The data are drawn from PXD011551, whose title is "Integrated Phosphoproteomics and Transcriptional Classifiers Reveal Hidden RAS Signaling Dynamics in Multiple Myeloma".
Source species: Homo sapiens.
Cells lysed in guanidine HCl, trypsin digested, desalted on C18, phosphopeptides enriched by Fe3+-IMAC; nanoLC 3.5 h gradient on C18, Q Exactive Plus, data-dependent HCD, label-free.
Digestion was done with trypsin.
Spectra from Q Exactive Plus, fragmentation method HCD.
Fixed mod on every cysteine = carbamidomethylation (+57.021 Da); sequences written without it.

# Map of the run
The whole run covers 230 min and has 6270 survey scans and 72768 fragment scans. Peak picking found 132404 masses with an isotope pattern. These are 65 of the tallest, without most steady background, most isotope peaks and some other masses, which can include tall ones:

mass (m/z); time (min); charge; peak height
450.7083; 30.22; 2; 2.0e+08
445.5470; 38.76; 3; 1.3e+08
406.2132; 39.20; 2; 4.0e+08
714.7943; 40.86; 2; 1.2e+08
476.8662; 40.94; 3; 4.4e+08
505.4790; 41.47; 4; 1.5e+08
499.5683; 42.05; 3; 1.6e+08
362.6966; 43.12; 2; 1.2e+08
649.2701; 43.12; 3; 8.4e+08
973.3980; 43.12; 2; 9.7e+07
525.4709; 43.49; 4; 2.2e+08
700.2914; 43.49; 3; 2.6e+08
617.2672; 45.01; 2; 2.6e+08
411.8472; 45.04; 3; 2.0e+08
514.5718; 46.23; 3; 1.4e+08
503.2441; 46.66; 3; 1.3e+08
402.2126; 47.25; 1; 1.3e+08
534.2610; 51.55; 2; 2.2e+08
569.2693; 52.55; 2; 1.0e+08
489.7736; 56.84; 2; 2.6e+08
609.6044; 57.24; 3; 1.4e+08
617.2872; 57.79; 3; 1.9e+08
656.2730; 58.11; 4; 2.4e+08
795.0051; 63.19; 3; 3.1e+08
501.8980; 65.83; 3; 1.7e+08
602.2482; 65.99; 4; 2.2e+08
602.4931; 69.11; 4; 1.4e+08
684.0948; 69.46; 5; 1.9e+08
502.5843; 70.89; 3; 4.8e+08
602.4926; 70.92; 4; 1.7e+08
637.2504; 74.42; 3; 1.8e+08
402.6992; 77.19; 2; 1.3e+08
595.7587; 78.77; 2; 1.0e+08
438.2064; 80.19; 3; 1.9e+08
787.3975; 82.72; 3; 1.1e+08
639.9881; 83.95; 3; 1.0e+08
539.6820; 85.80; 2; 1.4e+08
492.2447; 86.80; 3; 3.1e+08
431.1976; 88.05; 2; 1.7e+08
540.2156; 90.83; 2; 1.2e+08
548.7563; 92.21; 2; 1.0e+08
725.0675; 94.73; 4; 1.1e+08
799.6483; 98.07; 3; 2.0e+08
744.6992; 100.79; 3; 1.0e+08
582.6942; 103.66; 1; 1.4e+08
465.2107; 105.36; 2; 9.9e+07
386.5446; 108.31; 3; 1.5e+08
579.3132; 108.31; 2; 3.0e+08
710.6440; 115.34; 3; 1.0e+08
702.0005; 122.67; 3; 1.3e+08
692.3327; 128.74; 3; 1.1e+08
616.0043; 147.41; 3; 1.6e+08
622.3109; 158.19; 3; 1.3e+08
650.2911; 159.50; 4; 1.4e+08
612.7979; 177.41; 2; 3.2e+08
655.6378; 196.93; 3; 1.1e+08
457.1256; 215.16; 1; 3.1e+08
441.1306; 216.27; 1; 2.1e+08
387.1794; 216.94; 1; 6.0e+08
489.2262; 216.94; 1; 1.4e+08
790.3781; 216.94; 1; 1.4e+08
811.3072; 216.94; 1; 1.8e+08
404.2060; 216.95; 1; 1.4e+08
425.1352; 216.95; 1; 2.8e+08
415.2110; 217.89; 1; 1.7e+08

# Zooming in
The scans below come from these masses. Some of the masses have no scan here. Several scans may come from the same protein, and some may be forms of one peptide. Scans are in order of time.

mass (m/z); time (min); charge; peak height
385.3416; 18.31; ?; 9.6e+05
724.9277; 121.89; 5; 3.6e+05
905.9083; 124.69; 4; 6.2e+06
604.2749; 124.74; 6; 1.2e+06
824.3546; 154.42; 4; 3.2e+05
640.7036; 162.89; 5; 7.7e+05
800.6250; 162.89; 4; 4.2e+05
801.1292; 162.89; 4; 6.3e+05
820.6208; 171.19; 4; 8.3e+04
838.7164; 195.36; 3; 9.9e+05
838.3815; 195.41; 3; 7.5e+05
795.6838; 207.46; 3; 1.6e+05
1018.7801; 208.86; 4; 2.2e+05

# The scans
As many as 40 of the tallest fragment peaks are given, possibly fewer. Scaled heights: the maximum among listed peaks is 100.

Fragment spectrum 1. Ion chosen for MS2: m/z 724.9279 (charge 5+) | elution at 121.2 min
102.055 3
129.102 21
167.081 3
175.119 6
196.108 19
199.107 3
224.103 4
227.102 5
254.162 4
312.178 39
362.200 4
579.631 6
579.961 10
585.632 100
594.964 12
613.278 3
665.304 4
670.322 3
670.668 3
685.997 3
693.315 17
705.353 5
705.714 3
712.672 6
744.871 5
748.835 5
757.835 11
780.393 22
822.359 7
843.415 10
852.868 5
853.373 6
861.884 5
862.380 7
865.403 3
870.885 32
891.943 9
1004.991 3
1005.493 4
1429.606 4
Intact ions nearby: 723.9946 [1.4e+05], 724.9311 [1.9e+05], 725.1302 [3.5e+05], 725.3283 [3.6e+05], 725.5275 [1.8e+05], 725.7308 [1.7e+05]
Peaks accounted for:
y1 +R	175.119
y2 +H	312.178
y6²⁺	362.200
y13²⁺	693.315
y14²⁺ +E	757.835
y15²⁺ +E	822.359
y16²⁺ +P	870.885
y17³⁺ +P	613.278
b8	865.403
b14²⁺	744.871
b15²⁺ +A	780.393
y14-H2O²⁺	748.835
y16-H2O²⁺	861.884
y16-NH3²⁺	862.380
b2-NH3	199.107
b17-H3PO4²⁺	843.415
b18-H3PO4²⁺	891.943
b20-H3PO4²⁺	1004.991
int PE	227.102
int RP	254.162
Imm-E	102.055
b20-H3PO4²⁺+i	1005.493
Ranking:
1) KSSFNVSDVARPEAAGS(ph)PPEEGGCTEGTPAKDHR, high, 90%
Source protein: Rho GTPase-activating protein 45 (ARHGAP45, Q92619)

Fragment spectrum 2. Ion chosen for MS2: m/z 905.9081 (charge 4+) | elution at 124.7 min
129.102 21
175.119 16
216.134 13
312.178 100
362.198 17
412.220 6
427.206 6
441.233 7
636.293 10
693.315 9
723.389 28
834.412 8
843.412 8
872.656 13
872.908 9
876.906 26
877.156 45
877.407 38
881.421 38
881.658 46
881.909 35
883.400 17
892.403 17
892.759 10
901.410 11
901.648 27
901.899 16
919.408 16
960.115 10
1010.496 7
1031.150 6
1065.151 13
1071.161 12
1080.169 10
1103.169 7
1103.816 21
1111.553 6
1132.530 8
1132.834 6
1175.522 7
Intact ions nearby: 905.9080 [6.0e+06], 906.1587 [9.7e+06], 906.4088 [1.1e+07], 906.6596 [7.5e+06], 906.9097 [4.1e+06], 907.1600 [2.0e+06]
Peaks accounted for:
y1 +R	175.119
y2 +H	312.178
y3 +D	427.206
y6 +PAK	723.389
y6²⁺	362.198
y8²⁺ +GT	441.233
y9 +E	1010.496
y10 +T	1111.553
y13²⁺ +GGC	693.315
y17²⁺	919.408
y26³⁺	892.759
y30³⁺	1031.150
y31³⁺ +F	1080.169
b2 +KS	216.134
b11²⁺	636.293
b17²⁺	892.403
b23²⁺	1175.522
b32³⁺	1103.816
b17-H3PO4²⁺	843.412
b17-H2O²⁺	883.400
p-H3PO4⁴⁺	881.421
p-H2O⁴⁺	901.410
p-NH3⁴⁺	901.648
int PAKD	412.220
p-NH3⁴⁺+i	901.899
Ranking:
1) KSS(ph)FNVSDVARPEAAGSPPEEGGCTEGTPAKDHR, low, 40%
2) KSSFNVS(ph)DVARPEAAGSPPEEGGCTEGTPAKDHR, very low, 30%
3) KSSFNVSDVARPEAAGS(ph)PPEEGGCTEGTPAKDHR, very low, 10%
4) KS(ph)SFNVSDVARPEAAGSPPEEGGCTEGTPAKDHR, very low, 5%
The fragments leave the site open.
Source protein: Rho GTPase-activating protein 45 (ARHGAP45, Q92619)

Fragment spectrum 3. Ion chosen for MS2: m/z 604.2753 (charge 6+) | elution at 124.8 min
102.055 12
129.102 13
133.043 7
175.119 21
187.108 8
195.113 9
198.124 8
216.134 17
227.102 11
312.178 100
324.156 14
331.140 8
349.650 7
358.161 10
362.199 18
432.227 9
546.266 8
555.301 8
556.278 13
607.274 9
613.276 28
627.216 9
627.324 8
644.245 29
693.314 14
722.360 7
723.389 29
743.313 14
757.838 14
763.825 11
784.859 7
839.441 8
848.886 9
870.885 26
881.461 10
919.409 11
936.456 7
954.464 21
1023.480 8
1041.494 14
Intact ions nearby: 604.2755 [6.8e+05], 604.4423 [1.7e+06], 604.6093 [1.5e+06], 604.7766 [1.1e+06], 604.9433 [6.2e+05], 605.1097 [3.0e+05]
The same neutral mass as scan 1, at another charge, but 4 min later. A modification may sit on another residue here, which would move the fragments between the two sites. Recurring here: that scan's y1, y2, y6²⁺, y13²⁺, y14²⁺, y16²⁺ and y17³⁺.
Peaks accounted for:
y1 +R	175.119
y2 +H	312.178
y4 +KD	555.301
y6 +PA	723.389
y6²⁺	362.199
y8 +GT	881.461
y10²⁺ +TE	556.278
y13²⁺ +GGC	693.314
y14²⁺ +E	757.838
y16²⁺ +PE	870.885
y17²⁺ +P	919.409
y17³⁺	613.276
b2 +KS	216.134
b5 +S(ph)FN	644.245
b6 +V	743.313
b14²⁺	784.859
b16²⁺ +AG	848.886
b2-H2O	198.124
b4-H3PO4	432.227
b5-H3PO4	546.266
b5-NH3	627.216
int VS	187.108
int PP	195.113
int PE	227.102
int PPE	324.156
Imm-E	102.055
Imm-C(cam)	133.043
Ranking:
1) KSS(ph)FNVSDVARPEAAGSPPEEGGCTEGTPAKDHR, moderate, 70%
2) KS(ph)SFNVSDVARPEAAGSPPEEGGCTEGTPAKDHR, very low, 20%
The fragments leave the site open.
Source protein: Rho GTPase-activating protein 45 (ARHGAP45, Q92619)

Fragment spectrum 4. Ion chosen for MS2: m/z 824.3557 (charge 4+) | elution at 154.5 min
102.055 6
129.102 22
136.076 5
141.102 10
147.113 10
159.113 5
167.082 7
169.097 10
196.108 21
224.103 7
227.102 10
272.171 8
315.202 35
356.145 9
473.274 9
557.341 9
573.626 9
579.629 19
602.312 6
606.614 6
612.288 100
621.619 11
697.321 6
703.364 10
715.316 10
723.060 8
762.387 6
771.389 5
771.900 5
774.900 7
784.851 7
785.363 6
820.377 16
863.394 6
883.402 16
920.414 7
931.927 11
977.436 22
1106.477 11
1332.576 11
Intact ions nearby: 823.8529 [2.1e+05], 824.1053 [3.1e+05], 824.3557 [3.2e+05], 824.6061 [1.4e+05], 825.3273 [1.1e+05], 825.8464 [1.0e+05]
Peaks accounted for:
y1 +K	147.113
y3 +PA	315.202
y5 +GT	473.274
y6 +E	602.312
y7 +T	703.364
y8 +C	863.394
y9 +G	920.414
y10 +G	977.436
y11 +E	1106.477
y13 +PE	1332.576
y14²⁺ +P	715.316
b14²⁺	784.851
b15²⁺ +A	820.377
y1-H2O	129.102
b15-H3PO4²⁺	771.389
b17-H3PO4²⁺	883.402
b18-H3PO4²⁺	931.927
int PEE	356.145
Imm-E	102.055
Ranking:
1) KSS(ph)FNVSDVARPEAAGS(ph)PPEEGGCTEGTPAK via the M+2 peak, very low, 30%
2) KS(ph)SFNVSDVARPEAAGS(ph)PPEEGGCTEGTPAK via the M+2 peak, very low, 30%
3) KSSFNVS(ph)DVARPEAAGS(ph)PPEEGGCTEGTPAK via the M+2 peak, very low, 25%
The fragments leave the site open.
Source protein: Rho GTPase-activating protein 45 (ARHGAP45, Q92619)

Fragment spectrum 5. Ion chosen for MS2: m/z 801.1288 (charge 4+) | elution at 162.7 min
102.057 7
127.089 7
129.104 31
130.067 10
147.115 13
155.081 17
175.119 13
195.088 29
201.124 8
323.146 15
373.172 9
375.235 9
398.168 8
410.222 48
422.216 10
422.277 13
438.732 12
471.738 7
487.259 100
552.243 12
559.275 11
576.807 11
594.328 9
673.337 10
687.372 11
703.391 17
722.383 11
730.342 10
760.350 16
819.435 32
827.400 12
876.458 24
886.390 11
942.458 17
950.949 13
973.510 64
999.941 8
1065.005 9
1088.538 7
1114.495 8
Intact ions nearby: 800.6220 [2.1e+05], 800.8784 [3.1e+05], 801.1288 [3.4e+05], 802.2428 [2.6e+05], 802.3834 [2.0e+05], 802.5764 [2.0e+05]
Peaks accounted for:
y1 +K	147.115
y3 +FK	422.277
y5 +GD	594.328
y7 +GA	722.383
y8 +P	819.435
y8²⁺	410.222
y9 +G	876.458
y9²⁺	438.732
y10 +P	973.510
y10²⁺	487.259
y11 +D	1088.538
y14²⁺ +SGL	673.337
b2 +GH	195.088
b3 +Q	323.146
b4 +V	422.216
b5 +H	559.275
b6 +K	687.372
b18²⁺	999.941
b8-H3PO4²⁺	471.738
b10-H3PO4²⁺	576.807
b18-H3PO4²⁺	950.949
b20-H3PO4²⁺	1065.005
int PG	155.081
int LS	201.124
int DSGL	373.172
int PGAGD	398.168
Ranking:
1) GHQVHKS(ph)WPLSISDSDSGLDPGPGAGDFKK via the M+2 peak, high, 95%
Source protein: Rho GTPase-activating protein 45 (ARHGAP45, Q92619)

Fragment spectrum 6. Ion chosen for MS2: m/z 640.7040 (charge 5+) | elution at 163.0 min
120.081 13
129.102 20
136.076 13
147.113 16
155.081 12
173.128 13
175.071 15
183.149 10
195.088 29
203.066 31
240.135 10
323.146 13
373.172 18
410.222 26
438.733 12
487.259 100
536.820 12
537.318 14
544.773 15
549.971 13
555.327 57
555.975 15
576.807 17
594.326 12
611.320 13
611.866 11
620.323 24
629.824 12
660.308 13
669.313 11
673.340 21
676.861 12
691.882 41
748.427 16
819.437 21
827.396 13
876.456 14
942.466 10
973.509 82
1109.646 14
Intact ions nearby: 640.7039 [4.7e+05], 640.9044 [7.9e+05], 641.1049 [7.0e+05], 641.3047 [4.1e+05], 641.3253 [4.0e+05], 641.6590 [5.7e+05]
Peaks accounted for:
y1 +K	147.113
y5	594.326
y8 +PGA	819.437
y8²⁺	410.222
y9 +G	876.456
y9²⁺	438.733
y10 +P	973.509
y10²⁺	487.259
y11²⁺ +D	544.773
y13²⁺ +GL	629.824
y14²⁺ +S	673.340
b2 +GH	195.088
b3 +Q	323.146
b11²⁺	669.313
y1-H2O	129.102
b8-H3PO4	942.466
b10-H3PO4²⁺	576.807
b11-H3PO4²⁺	620.323
b11-H2O²⁺	660.308
b12-H3PO4²⁺	676.861
int PG	155.081
int SD-CO	175.071
int SD	203.066
int DSGL	373.172
Imm-F	120.081
Ranking:
1) GHQVHKS(ph)WPLSISDSDSGLDPGPGAGDFKK, high, 85%
Source protein: Rho GTPase-activating protein 45 (ARHGAP45, Q92619)

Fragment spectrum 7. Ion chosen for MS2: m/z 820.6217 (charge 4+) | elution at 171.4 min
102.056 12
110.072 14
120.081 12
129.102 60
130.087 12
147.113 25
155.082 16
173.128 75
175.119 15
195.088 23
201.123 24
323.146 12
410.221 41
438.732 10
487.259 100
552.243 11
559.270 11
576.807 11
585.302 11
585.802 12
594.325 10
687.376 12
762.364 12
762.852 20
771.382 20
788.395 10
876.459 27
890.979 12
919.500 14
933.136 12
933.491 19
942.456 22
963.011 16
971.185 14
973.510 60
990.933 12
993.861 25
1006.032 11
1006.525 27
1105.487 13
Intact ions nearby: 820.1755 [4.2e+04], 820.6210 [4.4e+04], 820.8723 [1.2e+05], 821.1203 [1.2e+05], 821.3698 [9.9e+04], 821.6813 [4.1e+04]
Peaks accounted for:
y1 +K	147.113
y5	594.325
y8²⁺ +PGA	410.221
y9 +G	876.459
y9²⁺	438.732
y10 +P	973.510
y10²⁺	487.259
b2 +GH	195.088
b3 +Q	323.146
b5 +VH	559.270
y1-H2O	129.102
y1-NH3	130.087
b10-H3PO4²⁺	576.807
b18-H3PO4²⁺	990.933
int PG	155.082
int LS-CO	173.128
int LS	201.123
Imm-H	110.072
Imm-F	120.081
Ranking:
1) GHQVHKS(ph)WPLSIS(ph)DSDSGLDPGPGAGDFKK, very low, 20%
2) GHQVHKS(ph)WPLSISDS(ph)DSGLDPGPGAGDFKK, very low, 20%
3) GHQVHKS(ph)WPLS(ph)ISDSDSGLDPGPGAGDFKK, very low, 15%
4) GHQVHKS(ph)WPLSISDSDS(ph)GLDPGPGAGDFKK, very low, 15%
The fragments leave the site open.
Source protein: Rho GTPase-activating protein 45 (ARHGAP45, Q92619), if the peptide is right

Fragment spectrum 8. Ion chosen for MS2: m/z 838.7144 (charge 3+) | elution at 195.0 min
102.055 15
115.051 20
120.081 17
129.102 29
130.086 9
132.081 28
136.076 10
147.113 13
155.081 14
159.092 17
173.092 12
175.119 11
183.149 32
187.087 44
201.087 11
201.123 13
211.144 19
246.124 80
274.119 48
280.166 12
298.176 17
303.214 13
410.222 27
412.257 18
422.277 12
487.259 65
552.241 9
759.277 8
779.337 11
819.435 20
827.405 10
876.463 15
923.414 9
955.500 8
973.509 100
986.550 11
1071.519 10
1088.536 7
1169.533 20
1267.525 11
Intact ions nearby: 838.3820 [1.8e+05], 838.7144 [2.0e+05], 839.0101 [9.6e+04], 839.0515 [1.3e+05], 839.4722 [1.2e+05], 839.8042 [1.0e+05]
Peaks accounted for:
y1 +K	147.113
y3 +FK	422.277
y8	819.435
y8²⁺	410.222
y9 +G	876.463
y10 +P	973.509
y10²⁺	487.259
y11 +D	1088.536
b2 +SW	274.119
y1-H2O	129.102
y1-NH3	130.086
y10-H2O	955.500
y11-NH3	1071.519
a2	246.124
int PG	155.081
int PL-CO	183.149
int IS	201.123
int PL	211.144
Imm-F	120.081
Imm-W	159.092
Ranking:
1) SWPLS(ph)ISDSDSGLDPGPGAGDFKK via the M+1 peak, very low, 35%
2) SWPLSIS(ph)DSDSGLDPGPGAGDFKK via the M+1 peak, very low, 20%
3) SWPLSISDSDS(ph)GLDPGPGAGDFKK via the M+1 peak, very low, 20%
4) SWPLSISDS(ph)DSGLDPGPGAGDFKK via the M+1 peak, very low, 15%
The fragments leave the site open.
Source protein: Rho GTPase-activating protein 45 (ARHGAP45, Q92619)

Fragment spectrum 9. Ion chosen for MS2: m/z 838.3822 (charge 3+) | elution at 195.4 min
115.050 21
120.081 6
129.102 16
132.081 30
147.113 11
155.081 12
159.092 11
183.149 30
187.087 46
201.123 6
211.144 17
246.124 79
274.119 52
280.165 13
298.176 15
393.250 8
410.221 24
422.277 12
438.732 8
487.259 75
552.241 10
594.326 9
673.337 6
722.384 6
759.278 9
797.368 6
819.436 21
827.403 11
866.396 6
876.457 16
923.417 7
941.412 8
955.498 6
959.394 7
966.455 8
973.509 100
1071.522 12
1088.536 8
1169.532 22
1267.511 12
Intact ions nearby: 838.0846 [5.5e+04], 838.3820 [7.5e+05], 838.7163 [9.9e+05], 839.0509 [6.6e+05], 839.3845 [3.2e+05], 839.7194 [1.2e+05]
Compared with scan 6, this peptide measures about 686.36 Da lighter. Recurring here: scan 6's y5, y8, y8²⁺, y9, y9²⁺, y10, y10²⁺ and y14²⁺.
Peaks accounted for:
y1 +K	147.113
y3 +FK	422.277
y5 +GD	594.326
y7 +GA	722.384
y8 +P	819.436
y8²⁺	410.221
y9 +G	876.457
y9²⁺	438.732
y10 +P	973.509
y10²⁺	487.259
y11 +D	1088.536
y14²⁺ +SGL	673.337
b2 +SW	274.119
y1-H2O	129.102
y10-H2O	955.498
y18-H3PO4²⁺	866.396
y20-H3PO4²⁺	966.455
a2	246.124
int PG	155.081
int PL-CO	183.149
int LS	201.123
int PL	211.144
int PLS-H2O	280.165
int PLS	298.176
Imm-F	120.081
Imm-W	159.092
Ranking:
1) SWPLSIS(ph)DSDSGLDPGPGAGDFKK, low, 55%
2) SWPLSISDS(ph)DSGLDPGPGAGDFKK, very low, 30%
3) SWPLSISDSDS(ph)GLDPGPGAGDFKK, very low, 5%
4) SWPLS(ph)ISDSDSGLDPGPGAGDFKK, very low, 5%
The fragments leave the site open.
Source protein: Rho GTPase-activating protein 45 (ARHGAP45, Q92619)

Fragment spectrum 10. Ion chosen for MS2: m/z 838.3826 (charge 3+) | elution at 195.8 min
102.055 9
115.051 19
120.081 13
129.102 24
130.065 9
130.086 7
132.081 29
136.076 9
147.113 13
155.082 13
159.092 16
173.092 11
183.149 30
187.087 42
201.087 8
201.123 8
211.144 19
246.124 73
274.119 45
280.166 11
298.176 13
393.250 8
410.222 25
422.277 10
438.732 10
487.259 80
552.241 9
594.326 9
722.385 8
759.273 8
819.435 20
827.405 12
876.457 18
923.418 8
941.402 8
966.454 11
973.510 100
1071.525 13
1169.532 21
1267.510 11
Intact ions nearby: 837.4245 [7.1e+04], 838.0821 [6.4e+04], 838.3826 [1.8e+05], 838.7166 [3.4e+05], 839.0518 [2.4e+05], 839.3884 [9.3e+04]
Peaks accounted for:
y1 +K	147.113
y3 +FK	422.277
y5 +GD	594.326
y7 +GA	722.385
y8 +P	819.435
y8²⁺	410.222
y9 +G	876.457
y9²⁺	438.732
y10 +P	973.510
y10²⁺	487.259
b2 +SW	274.119
y1-H2O	129.102
y1-NH3	130.086
y20-H3PO4²⁺	966.454
a2	246.124
int PG	155.082
int PL-CO	183.149
int IS	201.123
int PL	211.144
Imm-F	120.081
Imm-W	159.092
Ranking:
1) SWPLS(ph)ISDSDSGLDPGPGAGDFKK, very low, 30%
2) SWPLSIS(ph)DSDSGLDPGPGAGDFKK, very low, 20%
3) SWPLSISDSDS(ph)GLDPGPGAGDFKK, very low, 20%
4) SWPLSISDS(ph)DSGLDPGPGAGDFKK, very low, 15%
The fragments leave the site open.
Source protein: Rho GTPase-activating protein 45 (ARHGAP45, Q92619)

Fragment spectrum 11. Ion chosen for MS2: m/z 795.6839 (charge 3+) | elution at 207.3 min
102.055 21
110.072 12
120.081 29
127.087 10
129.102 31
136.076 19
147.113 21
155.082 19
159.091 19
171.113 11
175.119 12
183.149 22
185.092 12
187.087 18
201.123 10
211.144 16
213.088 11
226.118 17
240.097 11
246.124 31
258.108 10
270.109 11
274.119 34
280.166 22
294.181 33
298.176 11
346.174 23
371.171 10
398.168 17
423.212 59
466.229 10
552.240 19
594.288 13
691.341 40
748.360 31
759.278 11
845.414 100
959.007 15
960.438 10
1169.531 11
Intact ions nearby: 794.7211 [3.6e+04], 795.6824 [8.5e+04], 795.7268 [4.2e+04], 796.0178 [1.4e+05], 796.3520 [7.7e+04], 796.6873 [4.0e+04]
Peaks accounted for:
y1 +K	147.113
y2 +F	294.181
y4 +GD	466.229
y6 +GA	594.288
y7 +P	691.341
y7²⁺	346.174
y8 +G	748.360
y9 +P	845.414
y9²⁺	423.212
y10 +D	960.438
b2 +SW	274.119
b3 +P	371.171
y1-H2O	129.102
a2	246.124
int PG-CO	127.087
int PG	155.082
int GL	171.113
int PL-CO	183.149
int DP-CO	185.092
int IS	201.123
int PL	211.144
int DP	213.088
int PGA	226.118
int DPG	270.109
int PGAGD	398.168
Imm-F	120.081
Imm-W	159.091
Ranking:
1) SWPLS(ph)ISDSDSGLDPGPGAGDFK, very low, 30%
2) SWPLSIS(ph)DSDSGLDPGPGAGDFK, very low, 20%
3) SWPLSISDSDS(ph)GLDPGPGAGDFK, very low, 20%
4) SWPLSISDS(ph)DSGLDPGPGAGDFK, very low, 15%
The fragments leave the site open.
Source protein: Rho GTPase-activating protein 45 (ARHGAP45, Q92619)

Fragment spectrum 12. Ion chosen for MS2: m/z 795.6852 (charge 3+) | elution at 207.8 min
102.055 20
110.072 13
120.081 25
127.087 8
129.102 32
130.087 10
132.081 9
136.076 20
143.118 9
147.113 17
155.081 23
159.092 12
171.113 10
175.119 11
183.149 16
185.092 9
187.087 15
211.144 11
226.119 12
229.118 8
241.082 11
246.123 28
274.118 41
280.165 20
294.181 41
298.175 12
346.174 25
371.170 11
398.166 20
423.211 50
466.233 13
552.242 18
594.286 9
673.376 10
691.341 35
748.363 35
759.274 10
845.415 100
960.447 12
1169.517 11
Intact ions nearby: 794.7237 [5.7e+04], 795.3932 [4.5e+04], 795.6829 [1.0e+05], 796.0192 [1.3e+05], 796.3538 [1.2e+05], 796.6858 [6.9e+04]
Peaks accounted for:
y1 +K	147.113
y2 +F	294.181
y4 +GD	466.233
y6 +GA	594.286
y7 +P	691.341
y7²⁺	346.174
y8 +G	748.363
y9 +P	845.415
y9²⁺	423.211
y10 +D	960.447
b2 +SW	274.118
b3 +P	371.170
y1-H2O	129.102
y1-NH3	130.087
a2	246.123
int PG-CO	127.087
int GL-CO	143.118
int PG	155.081
int GL	171.113
int PL-CO	183.149
int PL	211.144
int PGA	226.119
int LD	229.118
int PGAGD	398.166
Imm-F	120.081
Imm-W	159.092
Ranking:
1) SWPLS(ph)ISDSDSGLDPGPGAGDFK, very low, 35%
2) SWPLSIS(ph)DSDSGLDPGPGAGDFK, very low, 20%
3) SWPLSISDSDS(ph)GLDPGPGAGDFK, very low, 20%
4) SWPLSISDS(ph)DSGLDPGPGAGDFK, very low, 15%
The fragments leave the site open.
Source protein: Rho GTPase-activating protein 45 (ARHGAP45, Q92619)

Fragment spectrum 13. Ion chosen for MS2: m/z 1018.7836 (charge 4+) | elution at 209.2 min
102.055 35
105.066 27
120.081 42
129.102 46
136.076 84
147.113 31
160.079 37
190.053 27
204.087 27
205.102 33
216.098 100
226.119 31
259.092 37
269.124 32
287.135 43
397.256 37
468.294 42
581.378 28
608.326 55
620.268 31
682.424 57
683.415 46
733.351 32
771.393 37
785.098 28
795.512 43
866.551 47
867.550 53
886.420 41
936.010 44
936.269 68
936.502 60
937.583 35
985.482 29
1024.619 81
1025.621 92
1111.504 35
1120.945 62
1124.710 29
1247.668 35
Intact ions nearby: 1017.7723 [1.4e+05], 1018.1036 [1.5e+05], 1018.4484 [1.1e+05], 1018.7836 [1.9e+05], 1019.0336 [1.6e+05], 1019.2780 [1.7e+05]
Peaks accounted for:
y5	608.326
y6 +Y	771.393
y7 +D	886.420
y8 +V	985.482
y25³⁺	936.502
Imm-E	102.055
Imm-F	120.081
Imm-Y	136.076
Ranking:
1) MT(ph)PGNLGIVFGPTLLRPRPTEATVSLSSLVDYPHQAR via the M+1 peak, very low, 25%
2) MTPGNLGIVFGPTLLRPRPTEATVSLSS(ph)LVDYPHQAR via the M+1 peak, very low, 10%
3) MTPGNLGIVFGPTLLRPRPTEATVSLS(ph)SLVDYPHQAR via the M+1 peak, very low, 10%
The fragments leave the site open.
Source protein: Rho GTPase-activating protein 45 (ARHGAP45, Q92619), if the peptide is right

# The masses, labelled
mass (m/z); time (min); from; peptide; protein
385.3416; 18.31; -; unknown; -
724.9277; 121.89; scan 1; KSSFNVSDVARPEAAGS(ph)PPEEGGCTEGTPAKDHR; ARHGAP45
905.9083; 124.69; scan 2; KSS(ph)FNVSDVARPEAAGSPPEEGGCTEGTPAKDHR (site uncertain); ARHGAP45
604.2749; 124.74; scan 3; KSS(ph)FNVSDVARPEAAGSPPEEGGCTEGTPAKDHR (site uncertain); ARHGAP45
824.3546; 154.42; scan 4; KSS(ph)FNVSDVARPEAAGS(ph)PPEEGGCTEGTPAK via the M+2 peak (site uncertain); ARHGAP45
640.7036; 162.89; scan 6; GHQVHKS(ph)WPLSISDSDSGLDPGPGAGDFKK; ARHGAP45
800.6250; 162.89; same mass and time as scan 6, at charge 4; GHQVHKS(ph)WPLSISDSDSGLDPGPGAGDFKK; ARHGAP45
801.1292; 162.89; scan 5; GHQVHKS(ph)WPLSISDSDSGLDPGPGAGDFKK via the M+2 peak; ARHGAP45
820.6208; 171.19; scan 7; GHQVHKS(ph)WPLSIS(ph)DSDSGLDPGPGAGDFKK (only a guess); ARHGAP45, if the peptide is right
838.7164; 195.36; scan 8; SWPLS(ph)ISDSDSGLDPGPGAGDFKK via the M+1 peak (site uncertain); ARHGAP45
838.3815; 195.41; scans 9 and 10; SWPLSIS(ph)DSDSGLDPGPGAGDFKK (site uncertain); ARHGAP45
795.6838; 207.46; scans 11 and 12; SWPLS(ph)ISDSDSGLDPGPGAGDFK (site uncertain); ARHGAP45
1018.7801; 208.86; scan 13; MT(ph)PGNLGIVFGPTLLRPRPTEATVSLSSLVDYPHQAR via the M+1 peak (only a guess); ARHGAP45, if the peptide is right

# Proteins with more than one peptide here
- Scans 1, 2, 3, 4, 5, 6, 8, 9, 10, 11 and 12: 5 peptides of Rho GTPase-activating protein 45 (ARHGAP45, Q92619). These scans cover residues 576-609 and 613-642 of its 1136 residues. Scans 7 and 13 may belong here too.